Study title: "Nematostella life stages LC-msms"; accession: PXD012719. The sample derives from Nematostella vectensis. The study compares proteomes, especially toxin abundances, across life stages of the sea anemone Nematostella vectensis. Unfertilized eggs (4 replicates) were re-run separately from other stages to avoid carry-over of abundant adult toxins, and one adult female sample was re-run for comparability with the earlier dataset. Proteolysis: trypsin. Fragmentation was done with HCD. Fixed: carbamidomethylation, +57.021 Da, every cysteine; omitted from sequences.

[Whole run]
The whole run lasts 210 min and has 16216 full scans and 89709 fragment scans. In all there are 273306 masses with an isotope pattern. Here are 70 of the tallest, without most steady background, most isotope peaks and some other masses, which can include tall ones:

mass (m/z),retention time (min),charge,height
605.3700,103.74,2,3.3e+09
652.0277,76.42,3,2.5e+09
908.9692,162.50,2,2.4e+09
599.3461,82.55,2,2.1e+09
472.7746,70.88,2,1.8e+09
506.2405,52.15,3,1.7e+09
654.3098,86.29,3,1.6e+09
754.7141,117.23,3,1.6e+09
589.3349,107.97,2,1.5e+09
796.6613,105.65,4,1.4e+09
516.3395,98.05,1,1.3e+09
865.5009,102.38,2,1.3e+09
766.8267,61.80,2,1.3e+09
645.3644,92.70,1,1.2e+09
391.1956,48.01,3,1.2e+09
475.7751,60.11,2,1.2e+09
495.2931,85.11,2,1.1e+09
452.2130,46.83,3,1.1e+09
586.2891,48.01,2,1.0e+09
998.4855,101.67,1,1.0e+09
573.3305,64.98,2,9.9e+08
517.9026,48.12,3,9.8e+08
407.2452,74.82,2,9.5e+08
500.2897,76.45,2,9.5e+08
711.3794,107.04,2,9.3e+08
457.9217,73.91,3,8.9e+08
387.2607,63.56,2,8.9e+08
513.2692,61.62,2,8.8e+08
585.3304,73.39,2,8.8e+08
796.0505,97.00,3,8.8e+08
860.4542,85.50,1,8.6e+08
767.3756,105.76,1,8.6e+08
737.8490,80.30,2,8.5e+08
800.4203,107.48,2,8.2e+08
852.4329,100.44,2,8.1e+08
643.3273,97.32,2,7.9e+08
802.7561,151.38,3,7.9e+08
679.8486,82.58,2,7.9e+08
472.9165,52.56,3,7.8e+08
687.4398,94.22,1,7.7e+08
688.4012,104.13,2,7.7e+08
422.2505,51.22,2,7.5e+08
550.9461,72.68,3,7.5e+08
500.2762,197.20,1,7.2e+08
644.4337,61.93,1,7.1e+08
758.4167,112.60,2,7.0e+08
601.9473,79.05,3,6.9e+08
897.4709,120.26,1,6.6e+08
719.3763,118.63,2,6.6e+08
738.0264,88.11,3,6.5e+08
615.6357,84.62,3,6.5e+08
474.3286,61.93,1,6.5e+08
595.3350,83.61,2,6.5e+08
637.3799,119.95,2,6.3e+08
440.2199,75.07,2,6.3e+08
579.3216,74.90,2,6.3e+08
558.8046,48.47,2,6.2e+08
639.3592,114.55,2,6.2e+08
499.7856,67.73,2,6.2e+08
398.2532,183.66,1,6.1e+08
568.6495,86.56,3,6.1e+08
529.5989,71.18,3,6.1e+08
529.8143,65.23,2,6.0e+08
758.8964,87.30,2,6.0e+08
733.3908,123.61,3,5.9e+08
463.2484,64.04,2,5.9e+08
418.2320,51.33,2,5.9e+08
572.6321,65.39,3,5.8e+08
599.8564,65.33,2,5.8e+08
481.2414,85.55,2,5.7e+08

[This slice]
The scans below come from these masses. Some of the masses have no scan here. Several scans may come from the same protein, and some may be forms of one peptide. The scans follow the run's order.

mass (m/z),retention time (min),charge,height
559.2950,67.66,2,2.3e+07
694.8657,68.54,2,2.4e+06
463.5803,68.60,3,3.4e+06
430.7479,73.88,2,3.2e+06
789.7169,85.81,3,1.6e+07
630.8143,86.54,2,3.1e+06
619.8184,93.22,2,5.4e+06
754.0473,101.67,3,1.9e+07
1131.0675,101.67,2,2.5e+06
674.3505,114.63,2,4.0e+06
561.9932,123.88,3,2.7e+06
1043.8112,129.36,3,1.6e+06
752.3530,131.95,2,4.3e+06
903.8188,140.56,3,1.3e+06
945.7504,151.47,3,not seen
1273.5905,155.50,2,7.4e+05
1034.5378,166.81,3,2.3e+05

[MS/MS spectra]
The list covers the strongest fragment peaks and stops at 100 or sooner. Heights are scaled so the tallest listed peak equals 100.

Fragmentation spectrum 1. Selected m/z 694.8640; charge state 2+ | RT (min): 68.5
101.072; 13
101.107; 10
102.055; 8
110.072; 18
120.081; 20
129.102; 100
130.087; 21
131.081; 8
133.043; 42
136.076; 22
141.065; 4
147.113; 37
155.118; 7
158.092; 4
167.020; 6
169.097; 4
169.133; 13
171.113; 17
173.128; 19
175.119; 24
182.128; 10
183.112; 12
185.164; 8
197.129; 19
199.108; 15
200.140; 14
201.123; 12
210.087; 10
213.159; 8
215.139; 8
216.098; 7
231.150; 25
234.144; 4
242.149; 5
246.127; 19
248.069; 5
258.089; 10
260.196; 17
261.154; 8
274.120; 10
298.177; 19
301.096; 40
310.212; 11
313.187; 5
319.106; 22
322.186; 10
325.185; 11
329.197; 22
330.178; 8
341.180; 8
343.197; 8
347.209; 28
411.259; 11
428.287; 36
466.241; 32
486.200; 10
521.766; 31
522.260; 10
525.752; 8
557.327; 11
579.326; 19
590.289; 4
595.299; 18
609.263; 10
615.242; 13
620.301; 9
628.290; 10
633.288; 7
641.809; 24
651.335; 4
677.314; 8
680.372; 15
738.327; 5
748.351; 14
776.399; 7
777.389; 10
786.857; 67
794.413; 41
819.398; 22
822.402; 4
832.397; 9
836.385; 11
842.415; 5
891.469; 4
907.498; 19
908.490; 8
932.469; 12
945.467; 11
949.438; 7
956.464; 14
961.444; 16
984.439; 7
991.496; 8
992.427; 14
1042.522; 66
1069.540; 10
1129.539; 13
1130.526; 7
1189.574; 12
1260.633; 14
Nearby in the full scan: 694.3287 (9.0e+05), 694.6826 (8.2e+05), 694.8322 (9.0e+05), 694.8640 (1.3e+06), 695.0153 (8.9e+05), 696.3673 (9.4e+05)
Putative peptide: KAFPCLDEPALK
Estimated confidence: 99%
From: Aminopeptidase (NEMVEDRAFT_v1g179195, A7RL33)
Fragment matches: 147.11 (y1) | 260.20 (y2) | 428.29 (y4) | 557.33 (y5) | 945.47 (y8) | 1042.52 (y9) | 521.77 (y9(2+)) | 595.30 (y10(2+)) | 1260.63 (y11) | 200.14 (b2) | 347.21 (b3) | 832.40 (b7) | 961.44 (b8) | 1129.54 (b10) | 129.10 (y1-18) | 130.09 (y1-17) | 411.26 (y4-17) | 182.13 (b2-18) | 183.11 (b2-17) | 329.20 (b3-18) | 330.18 (b3-17) | 101.11 (a1) | 486.20 (internal PCLD) | 615.24 (internal PCLDE) | 102.06 (imm E) | 120.08 (imm F) | 133.04 (imm C(cam))

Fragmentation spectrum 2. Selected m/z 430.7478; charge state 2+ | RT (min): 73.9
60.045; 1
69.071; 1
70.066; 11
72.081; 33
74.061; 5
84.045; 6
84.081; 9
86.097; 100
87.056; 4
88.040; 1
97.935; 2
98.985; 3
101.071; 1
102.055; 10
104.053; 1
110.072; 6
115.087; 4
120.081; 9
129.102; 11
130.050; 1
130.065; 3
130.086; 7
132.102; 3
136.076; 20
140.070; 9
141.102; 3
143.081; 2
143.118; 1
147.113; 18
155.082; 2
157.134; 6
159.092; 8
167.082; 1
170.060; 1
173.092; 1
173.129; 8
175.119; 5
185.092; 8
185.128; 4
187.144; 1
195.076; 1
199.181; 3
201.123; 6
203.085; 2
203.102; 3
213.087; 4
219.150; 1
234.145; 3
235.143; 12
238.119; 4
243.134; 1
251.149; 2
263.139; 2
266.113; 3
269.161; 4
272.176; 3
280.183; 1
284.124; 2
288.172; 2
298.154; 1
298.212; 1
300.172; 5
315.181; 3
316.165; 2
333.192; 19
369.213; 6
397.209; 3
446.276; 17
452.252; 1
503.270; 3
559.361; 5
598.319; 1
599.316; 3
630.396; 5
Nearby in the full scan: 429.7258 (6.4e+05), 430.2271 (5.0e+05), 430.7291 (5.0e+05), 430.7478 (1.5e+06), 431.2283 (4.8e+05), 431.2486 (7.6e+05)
Putative peptide: ETALLWK
Estimated confidence: 99%
From: Aminopeptidase (NEMVEDRAFT_v1g179195, A7RL33)
Fragment matches: 147.11 (y1) | 333.19 (y2) | 446.28 (y3) | 559.36 (y4) | 280.18 (y4(2+)) | 630.40 (y5) | 129.10 (y1-18) | 130.09 (y1-17) | 315.18 (y2-18) | 316.17 (y2-17) | 213.09 (b2-18) | 284.12 (b3-18) | 397.21 (b4-18) | 102.06 (a1) | 203.10 (a2) | 155.08 (internal TA-18) | 157.13 (internal AL-28) | 173.09 (internal TA) | 185.13 (internal AL) | 272.18 (internal LW-28) | 298.21 (internal ALL) | 300.17 (internal LW) | 74.06 (imm T) | 84.05 (imm E-18) | 84.08 (imm K-17) | 86.10 (imm L/I) | 159.09 (imm W)

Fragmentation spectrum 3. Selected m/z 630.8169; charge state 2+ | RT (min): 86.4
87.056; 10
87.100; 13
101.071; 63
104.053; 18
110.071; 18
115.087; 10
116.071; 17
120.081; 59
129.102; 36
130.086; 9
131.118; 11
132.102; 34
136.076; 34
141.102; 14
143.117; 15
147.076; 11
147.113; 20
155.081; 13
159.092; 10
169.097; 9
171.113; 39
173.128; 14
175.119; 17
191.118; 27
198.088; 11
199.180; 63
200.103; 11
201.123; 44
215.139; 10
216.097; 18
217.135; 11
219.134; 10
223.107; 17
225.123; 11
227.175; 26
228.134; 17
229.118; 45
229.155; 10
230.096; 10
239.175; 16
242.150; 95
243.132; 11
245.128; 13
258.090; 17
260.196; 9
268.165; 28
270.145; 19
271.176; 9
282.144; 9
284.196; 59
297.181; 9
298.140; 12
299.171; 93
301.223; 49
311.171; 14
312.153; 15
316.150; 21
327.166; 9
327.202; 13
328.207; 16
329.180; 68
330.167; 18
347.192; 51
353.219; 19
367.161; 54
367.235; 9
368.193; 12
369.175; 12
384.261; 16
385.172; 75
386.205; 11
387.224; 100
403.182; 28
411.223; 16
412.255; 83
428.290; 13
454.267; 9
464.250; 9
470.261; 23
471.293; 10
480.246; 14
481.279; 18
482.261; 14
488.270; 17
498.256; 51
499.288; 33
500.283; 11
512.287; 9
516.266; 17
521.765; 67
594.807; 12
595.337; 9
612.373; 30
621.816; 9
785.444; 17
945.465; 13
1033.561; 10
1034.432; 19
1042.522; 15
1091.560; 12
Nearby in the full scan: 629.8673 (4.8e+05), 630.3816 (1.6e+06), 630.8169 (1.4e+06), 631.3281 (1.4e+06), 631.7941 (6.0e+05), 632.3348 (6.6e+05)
Against scan 1, the neutral mass is about 128.09 Da lighter. Recurring here: scan 1's y1, y2, y4, y8, y9 and y9(2+).
Putative peptide: AFPCLDEPALK
Estimated confidence: 90%
From: Aminopeptidase (NEMVEDRAFT_v1g179195, A7RL33)
Fragment matches: 147.11 (y1) | 260.20 (y2) | 428.29 (y4) | 785.44 (y7) | 945.47 (y8) | 1042.52 (y9) | 521.77 (y9(2+)) | 129.10 (y1-18) | 130.09 (y1-17) | 191.12 (a2) | 621.82 (p-18(2+)) | 120.08 (imm F)

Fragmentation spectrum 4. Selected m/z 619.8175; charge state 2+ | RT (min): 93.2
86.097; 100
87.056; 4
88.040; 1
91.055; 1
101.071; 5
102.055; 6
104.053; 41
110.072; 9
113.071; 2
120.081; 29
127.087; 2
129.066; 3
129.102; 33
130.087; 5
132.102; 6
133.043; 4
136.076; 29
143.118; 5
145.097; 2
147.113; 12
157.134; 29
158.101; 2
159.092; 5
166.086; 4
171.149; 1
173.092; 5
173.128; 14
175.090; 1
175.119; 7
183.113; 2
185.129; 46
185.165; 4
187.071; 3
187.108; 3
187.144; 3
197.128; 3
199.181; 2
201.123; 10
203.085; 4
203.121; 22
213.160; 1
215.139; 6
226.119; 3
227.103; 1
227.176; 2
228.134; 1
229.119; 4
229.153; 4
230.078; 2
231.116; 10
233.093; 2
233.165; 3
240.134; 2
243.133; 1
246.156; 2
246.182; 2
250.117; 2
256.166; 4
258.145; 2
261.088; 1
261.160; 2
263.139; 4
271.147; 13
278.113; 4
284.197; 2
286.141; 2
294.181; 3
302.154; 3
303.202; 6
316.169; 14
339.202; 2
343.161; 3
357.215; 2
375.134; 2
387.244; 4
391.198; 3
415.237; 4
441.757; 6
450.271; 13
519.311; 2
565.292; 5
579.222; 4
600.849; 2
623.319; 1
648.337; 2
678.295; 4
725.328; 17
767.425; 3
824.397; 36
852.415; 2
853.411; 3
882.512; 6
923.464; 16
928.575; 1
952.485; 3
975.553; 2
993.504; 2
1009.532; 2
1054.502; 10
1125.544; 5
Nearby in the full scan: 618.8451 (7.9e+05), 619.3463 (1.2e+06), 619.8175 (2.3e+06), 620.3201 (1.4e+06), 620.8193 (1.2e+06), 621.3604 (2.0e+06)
Putative peptide: LAMVVCDFGVK
Estimated confidence: 99%
From: Aminopeptidase (NEMVEDRAFT_v1g179195, A7RL33)
Fragment matches: 147.11 (y1) | 246.18 (y2) | 303.20 (y3) | 450.27 (y4) | 565.29 (y5) | 725.33 (y6) | 824.40 (y7) | 923.46 (y8) | 1054.50 (y9) | 1125.54 (y10) | 185.13 (b2) | 316.17 (b3) | 415.24 (b4) | 129.10 (y1-18) | 130.09 (y1-17) | 229.15 (y2-17) | 157.13 (a2) | 387.24 (a4) | 175.09 (internal AM-28) | 203.09 (internal AM) | 203.12 (internal MV-28) | 231.12 (internal MV) | 302.15 (internal AMV) | 375.13 (internal VCD) | 86.10 (imm L/I) | 88.04 (imm D) | 104.05 (imm M) | 120.08 (imm F) | 133.04 (imm C(cam))

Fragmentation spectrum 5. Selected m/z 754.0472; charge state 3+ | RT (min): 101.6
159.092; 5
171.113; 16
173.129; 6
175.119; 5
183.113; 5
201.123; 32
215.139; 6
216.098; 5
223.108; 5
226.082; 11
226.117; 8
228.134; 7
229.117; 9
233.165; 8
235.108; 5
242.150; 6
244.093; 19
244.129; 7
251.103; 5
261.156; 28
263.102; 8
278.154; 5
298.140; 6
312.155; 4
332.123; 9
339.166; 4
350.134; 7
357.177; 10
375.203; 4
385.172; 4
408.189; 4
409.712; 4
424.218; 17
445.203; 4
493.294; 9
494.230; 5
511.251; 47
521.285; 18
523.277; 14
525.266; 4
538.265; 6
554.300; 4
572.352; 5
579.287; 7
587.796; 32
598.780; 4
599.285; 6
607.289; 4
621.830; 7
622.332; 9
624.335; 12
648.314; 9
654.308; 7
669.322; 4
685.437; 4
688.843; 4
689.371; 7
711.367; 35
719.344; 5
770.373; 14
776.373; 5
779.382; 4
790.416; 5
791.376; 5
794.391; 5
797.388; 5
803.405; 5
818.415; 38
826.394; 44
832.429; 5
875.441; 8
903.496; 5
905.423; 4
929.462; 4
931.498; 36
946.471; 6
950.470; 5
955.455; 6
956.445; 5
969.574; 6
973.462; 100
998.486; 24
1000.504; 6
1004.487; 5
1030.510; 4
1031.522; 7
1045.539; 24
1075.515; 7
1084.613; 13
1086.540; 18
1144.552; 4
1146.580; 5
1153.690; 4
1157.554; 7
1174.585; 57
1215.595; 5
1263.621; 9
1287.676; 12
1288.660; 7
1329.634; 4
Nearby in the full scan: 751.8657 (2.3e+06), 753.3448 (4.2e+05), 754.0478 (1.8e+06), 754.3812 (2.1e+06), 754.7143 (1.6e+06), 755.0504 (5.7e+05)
Putative peptide: VAVNHPAEINEIFDSISYNK
Estimated confidence: 99%
From: Aminopeptidase (NEMVEDRAFT_v1g179195, A7RL33)
Fragment matches: 261.16 (y2) | 424.22 (y3) | 511.25 (y4) | 624.34 (y5) | 711.37 (y6) | 826.39 (y7) | 973.46 (y8) | 1086.54 (y9) | 1215.60 (y10) | 1329.63 (y11) | 171.11 (b2) | 521.29 (b5) | 689.37 (b7) | 818.42 (b8) | 409.71 (b8(2+)) | 931.50 (b9) | 1045.54 (b10) | 523.28 (b10(2+)) | 1174.59 (b11) | 587.80 (b11(2+)) | 1287.68 (b12) | 875.44 (b16(2+)) | 244.13 (y2-17) | 494.23 (y4-17) | 955.46 (y8-18) | 956.45 (y8-17) | 1157.55 (b11-17) | 579.29 (b11-17(2+)) | 790.42 (a8) | 173.13 (internal SI-28) | 183.11 (internal SI-18) | 201.12 (internal SI) | 216.10 (internal NE-28) | 223.11 (internal SY-28) | 226.08 (internal NE-18) | 228.13 (internal IN) | 235.11 (internal FD-28) | 244.09 (internal NE) | 251.10 (internal SY) | 263.10 (internal FD) | 298.14 (internal PAE) | 332.12 (internal FDS-18) | 339.17 (internal EIN-18) | 350.13 (internal FDS) | 357.18 (internal EIN) | 525.27 (internal PAEIN) | 654.31 (internal PAEINE)

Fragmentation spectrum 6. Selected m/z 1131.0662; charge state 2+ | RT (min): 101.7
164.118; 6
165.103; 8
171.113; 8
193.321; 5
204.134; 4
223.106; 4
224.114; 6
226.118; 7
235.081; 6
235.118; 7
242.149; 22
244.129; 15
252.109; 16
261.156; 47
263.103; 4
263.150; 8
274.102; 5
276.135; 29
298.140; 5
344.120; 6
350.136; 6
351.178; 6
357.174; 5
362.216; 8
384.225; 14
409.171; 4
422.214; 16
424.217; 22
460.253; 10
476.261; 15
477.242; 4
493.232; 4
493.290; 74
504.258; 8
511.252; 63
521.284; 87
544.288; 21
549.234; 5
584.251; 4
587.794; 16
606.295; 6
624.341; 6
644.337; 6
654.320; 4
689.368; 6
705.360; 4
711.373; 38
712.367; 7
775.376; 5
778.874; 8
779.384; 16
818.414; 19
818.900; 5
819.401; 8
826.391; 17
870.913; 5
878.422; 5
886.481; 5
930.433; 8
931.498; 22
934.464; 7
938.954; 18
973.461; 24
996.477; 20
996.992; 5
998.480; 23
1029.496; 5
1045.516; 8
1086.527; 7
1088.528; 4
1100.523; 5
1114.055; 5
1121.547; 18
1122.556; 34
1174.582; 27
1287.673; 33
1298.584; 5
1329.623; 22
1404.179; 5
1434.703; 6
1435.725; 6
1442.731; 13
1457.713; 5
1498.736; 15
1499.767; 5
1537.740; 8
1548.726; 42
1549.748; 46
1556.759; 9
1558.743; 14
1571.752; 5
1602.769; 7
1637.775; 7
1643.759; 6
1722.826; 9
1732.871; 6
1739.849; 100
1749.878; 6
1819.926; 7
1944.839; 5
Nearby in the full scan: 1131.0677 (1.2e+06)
Putative peptide: VAVNHPAEINEIFDSISYNK isolated at M+1
Estimated confidence: 99%
From: Aminopeptidase (NEMVEDRAFT_v1g179195, A7RL33)
Fragment matches: 261.16 (y2) | 424.22 (y3) | 511.25 (y4) | 624.34 (y5) | 711.37 (y6) | 826.39 (y7) | 973.46 (y8) | 1086.53 (y9) | 1329.62 (y11) | 1442.73 (y12) | 1571.75 (y13) | 1739.85 (y15) | 938.95 (y16(2+)) | 1045.52 (y18(2+)) | 171.11 (b2) | 384.23 (b4) | 521.28 (b5) | 689.37 (b7) | 818.41 (b8) | 931.50 (b9) | 1174.58 (b11) | 587.79 (b11(2+)) | 1287.67 (b12) | 644.34 (b12(2+)) | 1549.75 (b14) | 775.38 (b14(2+)) | 818.90 (b15(2+)) | 1749.88 (b16) | 244.13 (y2-17) | 493.23 (y4-18) | 1722.83 (y15-17) | 930.43 (y16-17(2+)) | 504.26 (b5-17) | 1732.87 (b16-17) | 493.29 (a5) | 1121.55 (p-18(2+)) | 224.11 (internal NH-28) | 235.12 (internal HP) | 252.11 (internal NH) | 263.10 (internal FD) | 298.14 (internal PAE) | 350.14 (internal FDS) | 351.18 (internal VNH) | 357.17 (internal EIN) | 422.21 (internal AVNH) | 819.40 (b15(2+)+i)

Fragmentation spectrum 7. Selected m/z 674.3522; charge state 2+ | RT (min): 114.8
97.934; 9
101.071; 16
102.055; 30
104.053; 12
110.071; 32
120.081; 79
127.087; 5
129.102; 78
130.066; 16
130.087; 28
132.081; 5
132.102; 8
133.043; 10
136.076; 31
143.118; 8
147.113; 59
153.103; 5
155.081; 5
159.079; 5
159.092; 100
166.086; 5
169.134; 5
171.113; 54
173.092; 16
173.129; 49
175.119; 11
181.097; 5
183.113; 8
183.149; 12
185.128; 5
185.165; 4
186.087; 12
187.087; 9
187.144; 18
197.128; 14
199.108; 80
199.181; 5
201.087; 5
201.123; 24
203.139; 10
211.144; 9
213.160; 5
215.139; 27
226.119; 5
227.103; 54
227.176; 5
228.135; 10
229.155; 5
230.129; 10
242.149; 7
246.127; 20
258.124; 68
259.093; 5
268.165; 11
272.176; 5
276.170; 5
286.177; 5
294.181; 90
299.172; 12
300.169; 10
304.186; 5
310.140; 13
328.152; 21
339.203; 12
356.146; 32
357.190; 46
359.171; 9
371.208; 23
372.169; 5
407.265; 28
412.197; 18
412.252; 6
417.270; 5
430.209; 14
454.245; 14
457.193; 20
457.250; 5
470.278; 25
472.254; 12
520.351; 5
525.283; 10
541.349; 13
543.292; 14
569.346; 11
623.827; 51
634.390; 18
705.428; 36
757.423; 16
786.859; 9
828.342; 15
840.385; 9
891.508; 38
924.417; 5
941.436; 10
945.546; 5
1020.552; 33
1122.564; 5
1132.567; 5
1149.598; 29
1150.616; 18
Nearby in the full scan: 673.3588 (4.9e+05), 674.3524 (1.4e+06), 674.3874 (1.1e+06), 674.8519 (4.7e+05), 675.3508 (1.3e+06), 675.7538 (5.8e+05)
Putative peptide: TPEEWANIIFK
Estimated confidence: 99%
From: Vacuolar protein-sorting-associated protein 25 (NEMVEDRAFT_v1g161954, A7RRM9)
Fragment matches: 147.11 (y1) | 294.18 (y2) | 407.27 (y3) | 520.35 (y4) | 634.39 (y5) | 705.43 (y6) | 891.51 (y7) | 1020.55 (y8) | 1149.60 (y9) | 623.83 (y10(2+)) | 199.11 (b2) | 328.15 (b3) | 457.19 (b4) | 941.44 (b8) | 129.10 (y1-18) | 130.09 (y1-17) | 276.17 (y2-18) | 1132.57 (y9-17) | 181.10 (b2-18) | 310.14 (b3-18) | 924.42 (b8-17) | 171.11 (a2) | 186.09 (internal AN) | 199.18 (internal II-28) | 227.10 (internal PE) | 227.18 (internal II) | 228.14 (internal NI) | 230.13 (internal WA-28) | 258.12 (internal WA) | 259.09 (internal EE) | 299.17 (internal ANI) | 356.15 (internal PEE) | 372.17 (internal WAN) | 412.25 (internal ANII) | 102.06 (imm E) | 120.08 (imm F) | 159.09 (imm W)

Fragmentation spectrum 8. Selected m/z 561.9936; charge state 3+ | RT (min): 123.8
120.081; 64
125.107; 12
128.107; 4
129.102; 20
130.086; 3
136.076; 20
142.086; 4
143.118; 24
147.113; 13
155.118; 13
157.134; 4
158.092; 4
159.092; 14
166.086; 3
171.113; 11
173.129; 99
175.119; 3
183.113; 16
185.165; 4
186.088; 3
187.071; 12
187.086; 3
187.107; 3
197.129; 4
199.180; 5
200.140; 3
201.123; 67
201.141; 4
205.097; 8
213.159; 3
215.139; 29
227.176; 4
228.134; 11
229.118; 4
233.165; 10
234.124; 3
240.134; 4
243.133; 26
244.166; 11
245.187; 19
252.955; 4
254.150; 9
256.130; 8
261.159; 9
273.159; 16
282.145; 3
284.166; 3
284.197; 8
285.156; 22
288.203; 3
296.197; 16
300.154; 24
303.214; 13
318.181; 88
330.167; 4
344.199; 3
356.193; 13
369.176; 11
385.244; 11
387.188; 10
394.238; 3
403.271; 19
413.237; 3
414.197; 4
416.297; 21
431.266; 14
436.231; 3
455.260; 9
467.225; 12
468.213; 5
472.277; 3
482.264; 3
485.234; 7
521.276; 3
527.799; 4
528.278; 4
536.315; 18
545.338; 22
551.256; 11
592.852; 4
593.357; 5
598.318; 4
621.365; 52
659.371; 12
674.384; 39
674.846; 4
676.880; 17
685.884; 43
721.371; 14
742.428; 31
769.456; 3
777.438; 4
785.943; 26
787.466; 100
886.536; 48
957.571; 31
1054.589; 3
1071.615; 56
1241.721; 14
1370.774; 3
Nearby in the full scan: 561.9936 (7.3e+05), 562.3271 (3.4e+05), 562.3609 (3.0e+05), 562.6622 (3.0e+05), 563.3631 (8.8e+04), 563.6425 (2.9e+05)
Putative peptide: LSLEGINAVLEELRK
Estimated confidence: 99%
From: Vacuolar protein-sorting-associated protein 25 (NEMVEDRAFT_v1g161954, A7RRM9)
Fragment matches: 147.11 (y1) | 303.21 (y2) | 416.30 (y3) | 545.34 (y4) | 674.38 (y5) | 787.47 (y6) | 394.24 (y6(2+)) | 886.54 (y7) | 957.57 (y8) | 1071.62 (y9) | 536.32 (y9(2+)) | 592.85 (y10(2+)) | 1241.72 (y11) | 621.37 (y11(2+)) | 1370.77 (y12) | 685.88 (y12(2+)) | 742.43 (y13(2+)) | 785.94 (y14(2+)) | 201.12 (b2) | 129.10 (y1-18) | 130.09 (y1-17) | 200.14 (y3-17(2+)) | 769.46 (y6-18) | 1054.59 (y9-17) | 527.80 (y9-17(2+)) | 676.88 (y12-18(2+)) | 777.44 (y14-17(2+)) | 183.11 (b2-18) | 296.20 (b3-18) | 482.26 (b5-18) | 173.13 (a2) | 143.12 (internal GI-28) | 158.09 (internal NA-28) | 171.11 (internal GI) | 185.17 (internal VL-28) | 186.09 (internal NA) | 187.07 (internal EG) | 213.16 (internal VL) | 215.14 (internal LE-28) | 228.13 (internal IN) | 243.13 (internal LE) | 282.15 (internal LEG-18) | 284.20 (internal AVL) | 285.16 (internal GIN) | 300.15 (internal LEG) | 330.17 (internal SLE) | 356.19 (internal GINA) | 387.19 (internal SLEG) | 413.24 (internal LEGI) | 414.20 (internal EGIN) | 528.28 (internal EELR) | 593.36 (y10(2+)+i)

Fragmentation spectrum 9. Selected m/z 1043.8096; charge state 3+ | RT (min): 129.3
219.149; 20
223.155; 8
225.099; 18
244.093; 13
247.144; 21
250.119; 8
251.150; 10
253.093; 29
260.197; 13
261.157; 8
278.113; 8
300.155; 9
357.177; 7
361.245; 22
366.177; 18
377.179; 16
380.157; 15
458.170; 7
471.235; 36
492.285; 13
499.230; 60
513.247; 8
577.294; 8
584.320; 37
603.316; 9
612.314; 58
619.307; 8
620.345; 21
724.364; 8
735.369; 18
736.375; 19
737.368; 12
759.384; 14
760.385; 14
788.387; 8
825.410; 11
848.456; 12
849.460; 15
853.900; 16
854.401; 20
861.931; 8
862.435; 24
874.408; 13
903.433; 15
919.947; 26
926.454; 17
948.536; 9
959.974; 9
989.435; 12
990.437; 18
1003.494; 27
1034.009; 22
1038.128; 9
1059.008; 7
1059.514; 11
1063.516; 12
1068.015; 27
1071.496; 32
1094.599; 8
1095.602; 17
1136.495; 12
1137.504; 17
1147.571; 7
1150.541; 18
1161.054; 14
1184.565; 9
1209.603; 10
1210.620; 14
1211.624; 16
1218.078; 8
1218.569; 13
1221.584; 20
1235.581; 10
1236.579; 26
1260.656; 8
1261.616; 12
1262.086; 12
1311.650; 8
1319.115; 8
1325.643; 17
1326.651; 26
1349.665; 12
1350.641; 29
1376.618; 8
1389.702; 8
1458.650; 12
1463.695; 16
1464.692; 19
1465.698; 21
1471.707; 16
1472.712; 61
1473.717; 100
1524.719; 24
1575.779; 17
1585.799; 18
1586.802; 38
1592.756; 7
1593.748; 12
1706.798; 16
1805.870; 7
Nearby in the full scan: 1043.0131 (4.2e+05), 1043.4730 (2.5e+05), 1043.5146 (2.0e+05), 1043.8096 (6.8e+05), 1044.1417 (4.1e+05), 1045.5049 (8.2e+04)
Putative peptide: VNYDDSNWESLVNELEASHTTFTVSDR isolated at M+1
Estimated confidence: 95%
From: Aminopeptidase (NEMVEDRAFT_v1g179195, A7RL33)
Fragment matches: 577.29 (y5) | 724.36 (y6) | 825.41 (y7) | 926.45 (y8) | 1063.52 (y9) | 1150.54 (y10) | 1221.58 (y11) | 1350.64 (y12) | 1463.70 (y13) | 1592.76 (y14) | 1706.80 (y15) | 853.90 (y15(2+)) | 1805.87 (y16) | 903.43 (y16(2+)) | 959.97 (y17(2+)) | 1003.49 (y18(2+)) | 1068.02 (y19(2+)) | 1161.05 (y20(2+)) | 1218.08 (y21(2+)) | 1319.12 (y23(2+)) | 377.18 (b3) | 1376.62 (b24(2+)) | 1059.01 (y19-18(2+)) | 1059.51 (y19-17(2+)) | 357.18 (internal NEL) | 854.40 (y15(2+)+i) | 1218.57 (y21(2+)+i) | 1464.69 (y13+i) | 1465.70 (y13+2i) | 1593.75 (y14+i)

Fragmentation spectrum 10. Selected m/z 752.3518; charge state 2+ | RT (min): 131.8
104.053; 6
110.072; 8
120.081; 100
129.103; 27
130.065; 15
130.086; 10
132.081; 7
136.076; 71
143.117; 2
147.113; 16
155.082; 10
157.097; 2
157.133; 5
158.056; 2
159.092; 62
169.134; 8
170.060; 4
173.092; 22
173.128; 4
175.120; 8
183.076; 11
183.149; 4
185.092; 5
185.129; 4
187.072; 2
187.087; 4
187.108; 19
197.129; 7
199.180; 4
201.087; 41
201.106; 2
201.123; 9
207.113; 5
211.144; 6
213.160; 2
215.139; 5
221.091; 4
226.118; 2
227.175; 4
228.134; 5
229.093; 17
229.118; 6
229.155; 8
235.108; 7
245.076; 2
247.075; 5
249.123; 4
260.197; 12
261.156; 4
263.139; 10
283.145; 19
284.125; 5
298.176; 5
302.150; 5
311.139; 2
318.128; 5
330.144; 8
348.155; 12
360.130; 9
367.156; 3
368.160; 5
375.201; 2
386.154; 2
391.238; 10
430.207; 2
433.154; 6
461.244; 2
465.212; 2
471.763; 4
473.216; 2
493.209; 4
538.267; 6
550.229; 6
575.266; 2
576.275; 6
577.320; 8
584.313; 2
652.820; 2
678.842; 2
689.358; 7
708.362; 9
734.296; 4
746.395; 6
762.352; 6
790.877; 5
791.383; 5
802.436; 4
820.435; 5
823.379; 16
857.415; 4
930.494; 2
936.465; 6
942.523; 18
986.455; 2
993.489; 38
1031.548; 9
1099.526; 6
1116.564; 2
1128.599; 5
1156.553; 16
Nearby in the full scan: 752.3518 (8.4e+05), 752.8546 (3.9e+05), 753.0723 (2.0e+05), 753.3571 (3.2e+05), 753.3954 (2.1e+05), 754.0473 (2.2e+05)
Putative peptide: EAFYGIDMWMLK
Estimated confidence: 99%
From: Vacuolar protein-sorting-associated protein 25 (NEMVEDRAFT_v1g161954, A7RRM9)
Fragment matches: 147.11 (y1) | 260.20 (y2) | 391.24 (y3) | 577.32 (y4) | 708.36 (y5) | 823.38 (y6) | 936.47 (y7) | 993.49 (y8) | 1156.55 (y9) | 201.09 (b2) | 348.16 (b3) | 129.10 (y1-18) | 130.09 (y1-17) | 183.08 (b2-18) | 330.14 (b3-18) | 493.21 (b4-18) | 550.23 (b5-18) | 173.09 (a2) | 201.12 (internal ID-28) | 221.09 (internal YG) | 229.12 (internal ID) | 247.08 (internal DM) | 283.15 (internal FY-28) | 311.14 (internal FY) | 318.13 (internal MW) | 368.16 (internal FYG) | 433.15 (internal DMW) | 104.05 (imm M) | 120.08 (imm F) | 136.08 (imm Y) | 159.09 (imm W)

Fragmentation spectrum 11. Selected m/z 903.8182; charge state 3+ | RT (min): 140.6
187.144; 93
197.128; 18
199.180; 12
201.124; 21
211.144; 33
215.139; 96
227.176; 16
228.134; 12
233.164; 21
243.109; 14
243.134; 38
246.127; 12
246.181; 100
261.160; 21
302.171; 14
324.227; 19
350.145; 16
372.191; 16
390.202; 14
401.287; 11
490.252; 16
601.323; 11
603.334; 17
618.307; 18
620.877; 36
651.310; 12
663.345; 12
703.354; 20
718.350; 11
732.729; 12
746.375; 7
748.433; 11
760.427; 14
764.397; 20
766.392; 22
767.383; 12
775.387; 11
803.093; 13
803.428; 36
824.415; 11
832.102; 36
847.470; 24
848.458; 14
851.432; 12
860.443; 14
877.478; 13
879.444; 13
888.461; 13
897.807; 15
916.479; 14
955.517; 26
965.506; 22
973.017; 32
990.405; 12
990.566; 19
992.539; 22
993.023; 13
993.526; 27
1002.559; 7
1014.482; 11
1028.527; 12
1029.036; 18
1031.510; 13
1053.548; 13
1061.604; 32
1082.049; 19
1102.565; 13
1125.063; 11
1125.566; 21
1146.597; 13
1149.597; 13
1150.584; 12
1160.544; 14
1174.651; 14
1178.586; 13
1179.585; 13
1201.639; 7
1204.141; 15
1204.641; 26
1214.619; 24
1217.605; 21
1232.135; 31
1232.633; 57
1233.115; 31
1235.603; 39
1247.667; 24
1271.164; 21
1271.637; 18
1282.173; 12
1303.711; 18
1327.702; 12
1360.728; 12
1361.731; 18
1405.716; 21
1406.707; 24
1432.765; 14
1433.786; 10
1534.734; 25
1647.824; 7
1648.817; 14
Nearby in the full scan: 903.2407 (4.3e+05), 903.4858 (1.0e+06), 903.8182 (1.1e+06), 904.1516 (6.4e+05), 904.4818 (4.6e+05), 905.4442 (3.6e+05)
Putative peptide: TISPDHILLALEGLGFQHYIEDVK isolated at M+1
Estimated confidence: 99%
From: Protein Dr1 (NEMVEDRAFT_v1g241356, A7RXF9)
Fragment matches: 246.18 (y2) | 490.25 (y4) | 603.33 (y5) | 766.39 (y6) | 1031.51 (y8) | 1178.59 (y9) | 1235.60 (y10) | 618.31 (y10(2+)) | 1405.72 (y12) | 703.35 (y12(2+)) | 1534.73 (y13) | 1647.82 (y14) | 824.42 (y14(2+)) | 916.48 (y16(2+)) | 973.02 (y17(2+)) | 1204.14 (y21(2+)) | 803.09 (y21(3+)) | 1247.67 (y22(2+)) | 832.10 (y22(3+)) | 215.14 (b2) | 302.17 (b3) | 651.31 (b6) | 764.40 (b7) | 877.48 (b8) | 990.57 (b9) | 1061.60 (b10) | 1303.71 (b12) | 1360.73 (b13) | 1053.55 (b19(2+)) | 1232.14 (b22(2+)) | 1014.48 (y8-17) | 1217.61 (y10-18) | 851.43 (y15-17(2+)) | 1146.60 (y20-18(2+)) | 197.13 (b2-18) | 746.38 (b7-18) | 187.14 (a2) | 897.81 (p-17(3+)) | 199.18 (internal IL-28) | 201.12 (internal IS) | 227.18 (internal IL) | 228.13 (internal GLG) | 243.13 (internal LE) | 350.15 (internal PDH) | 803.43 (y21(3+)+i) | 1179.59 (y9+i) | 1204.64 (y21(2+)+i) | 1232.63 (b22(2+)+i) | 1361.73 (b13+i) | 1406.71 (y12+i) | 1648.82 (y14+i)

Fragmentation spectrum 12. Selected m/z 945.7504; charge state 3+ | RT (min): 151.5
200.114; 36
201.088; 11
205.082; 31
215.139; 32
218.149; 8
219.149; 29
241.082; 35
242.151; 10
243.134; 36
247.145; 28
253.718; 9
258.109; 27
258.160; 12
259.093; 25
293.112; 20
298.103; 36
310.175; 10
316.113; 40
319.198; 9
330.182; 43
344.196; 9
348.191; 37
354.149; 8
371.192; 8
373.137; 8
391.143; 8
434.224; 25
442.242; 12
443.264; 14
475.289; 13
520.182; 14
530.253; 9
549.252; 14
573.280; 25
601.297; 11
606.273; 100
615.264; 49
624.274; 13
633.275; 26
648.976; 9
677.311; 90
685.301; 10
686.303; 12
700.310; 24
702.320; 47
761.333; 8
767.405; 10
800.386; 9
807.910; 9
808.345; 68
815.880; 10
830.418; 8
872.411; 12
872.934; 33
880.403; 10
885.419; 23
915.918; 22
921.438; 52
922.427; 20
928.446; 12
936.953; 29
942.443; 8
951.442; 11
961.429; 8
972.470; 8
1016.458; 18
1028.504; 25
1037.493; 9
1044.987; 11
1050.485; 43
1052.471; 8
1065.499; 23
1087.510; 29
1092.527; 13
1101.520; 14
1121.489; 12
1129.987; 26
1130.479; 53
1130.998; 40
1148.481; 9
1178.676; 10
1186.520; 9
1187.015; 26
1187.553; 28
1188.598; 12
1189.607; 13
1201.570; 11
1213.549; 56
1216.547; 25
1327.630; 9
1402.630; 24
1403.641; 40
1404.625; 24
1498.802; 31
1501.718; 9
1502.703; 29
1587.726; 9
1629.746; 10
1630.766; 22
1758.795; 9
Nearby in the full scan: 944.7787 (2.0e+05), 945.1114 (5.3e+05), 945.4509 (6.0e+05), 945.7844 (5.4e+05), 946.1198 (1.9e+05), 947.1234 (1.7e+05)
Putative peptide: WVQDNGMTDTVCTLYELMAGDDTAK isolated at M+1
Estimated confidence: 99%
From: Vacuolar protein-sorting-associated protein 25 (NEMVEDRAFT_v1g161954, A7RRM9)
Fragment matches: 218.15 (y2) | 319.20 (y3) | 434.22 (y4) | 549.25 (y5) | 606.27 (y6) | 677.31 (y7) | 808.35 (y8) | 921.44 (y9) | 1050.49 (y10) | 1213.55 (y11) | 1587.73 (y14) | 700.31 (b6) | 1148.48 (b10) | 885.42 (y16-18(2+)) | 1130.48 (b10-18) | 258.16 (a2)

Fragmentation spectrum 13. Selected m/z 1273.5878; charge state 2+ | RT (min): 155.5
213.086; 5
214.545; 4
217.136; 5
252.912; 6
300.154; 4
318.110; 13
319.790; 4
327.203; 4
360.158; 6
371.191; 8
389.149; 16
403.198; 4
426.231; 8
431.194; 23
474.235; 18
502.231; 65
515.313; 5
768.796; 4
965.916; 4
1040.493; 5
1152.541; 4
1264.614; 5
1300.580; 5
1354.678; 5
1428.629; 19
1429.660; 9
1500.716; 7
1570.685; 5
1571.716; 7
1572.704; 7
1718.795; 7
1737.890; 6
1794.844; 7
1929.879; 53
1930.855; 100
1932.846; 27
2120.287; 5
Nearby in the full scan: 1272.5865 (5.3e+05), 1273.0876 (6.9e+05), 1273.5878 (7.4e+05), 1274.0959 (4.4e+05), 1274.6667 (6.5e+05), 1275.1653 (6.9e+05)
Putative peptide: ADMIAIPDFAAGAMENWGLMTYR isolated at M+2
Estimated confidence: 90%
From: Aminopeptidase (NEMVEDRAFT_v1g179195, A7RL33)
Fragment matches: 1040.49 (y8) | 1300.58 (y10) | 1428.63 (y12) | 1929.88 (y17) | 318.11 (b3) | 431.19 (b4) | 502.23 (b5) | 403.20 (a4) | 474.24 (a5) | 360.16 (internal DMI) | 389.15 (internal GAME)

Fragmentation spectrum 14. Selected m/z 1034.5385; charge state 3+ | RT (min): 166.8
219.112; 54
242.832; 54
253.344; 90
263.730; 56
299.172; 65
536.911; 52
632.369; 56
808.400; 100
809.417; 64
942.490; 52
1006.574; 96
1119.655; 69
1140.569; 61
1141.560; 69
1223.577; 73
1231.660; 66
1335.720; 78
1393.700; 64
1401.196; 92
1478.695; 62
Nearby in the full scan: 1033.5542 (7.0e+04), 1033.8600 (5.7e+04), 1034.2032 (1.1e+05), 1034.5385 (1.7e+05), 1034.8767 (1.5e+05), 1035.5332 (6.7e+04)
Putative peptide: YLNKETEYVPWSAALSEINFISGLLSR isolated at M+1
Estimated confidence: 60%
Not ruled out: something unlisted (prob. 40%)
From: Aminopeptidase (NEMVEDRAFT_v1g179195, A7RL33), if the peptide is right
Fragment matches: 632.37 (y6) | 1006.57 (y9) | 1119.66 (y10) | 1335.72 (y12) | 1140.57 (b9) | 1231.66 (y11-17)

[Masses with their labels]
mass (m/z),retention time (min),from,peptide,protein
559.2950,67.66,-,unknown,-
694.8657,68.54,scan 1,KAFPCLDEPALK,Aminopeptidase (A7RL33)
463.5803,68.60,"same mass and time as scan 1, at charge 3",KAFPCLDEPALK,Aminopeptidase (A7RL33)
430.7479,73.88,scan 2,ETALLWK,Aminopeptidase (A7RL33)
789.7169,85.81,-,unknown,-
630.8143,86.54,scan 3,AFPCLDEPALK,Aminopeptidase (A7RL33)
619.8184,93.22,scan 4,LAMVVCDFGVK,Aminopeptidase (A7RL33)
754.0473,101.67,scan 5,VAVNHPAEINEIFDSISYNK,Aminopeptidase (A7RL33)
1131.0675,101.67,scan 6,VAVNHPAEINEIFDSISYNK isolated at M+1,Aminopeptidase (A7RL33)
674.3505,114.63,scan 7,TPEEWANIIFK,Vacuolar protein-sorting-associated protein 25 (A7RRM9)
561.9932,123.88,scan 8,LSLEGINAVLEELRK,Vacuolar protein-sorting-associated protein 25 (A7RRM9)
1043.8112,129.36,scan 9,VNYDDSNWESLVNELEASHTTFTVSDR isolated at M+1,Aminopeptidase (A7RL33)
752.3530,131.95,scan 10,EAFYGIDMWMLK,Vacuolar protein-sorting-associated protein 25 (A7RRM9)
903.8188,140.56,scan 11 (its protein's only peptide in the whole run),TISPDHILLALEGLGFQHYIEDVK isolated at M+1,Protein Dr1 (A7RXF9) (rests on one peptide)
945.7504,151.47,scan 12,WVQDNGMTDTVCTLYELMAGDDTAK isolated at M+1,Vacuolar protein-sorting-associated protein 25 (A7RRM9)
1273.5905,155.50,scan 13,ADMIAIPDFAAGAMENWGLMTYR isolated at M+2,Aminopeptidase (A7RL33)
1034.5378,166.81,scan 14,YLNKETEYVPWSAALSEINFISGLLSR isolated at M+1 (uncertain),"Aminopeptidase (A7RL33), if the peptide is right"

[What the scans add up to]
- Scans 1, 2, 3, 4, 5, 6, 9 and 13: 7 peptides of Aminopeptidase (NEMVEDRAFT_v1g179195, A7RL33). These scans cover residues 224-235, 281-291, 340-369, 456-475 and 623-649 of its 975 residues. Scan 14 may belong here too.
- Scans 7, 8, 10 and 12: 4 peptides of Vacuolar protein-sorting-associated protein 25 (NEMVEDRAFT_v1g161954, A7RRM9). These scans cover residues 68-82 and 102-149 of its 181 residues.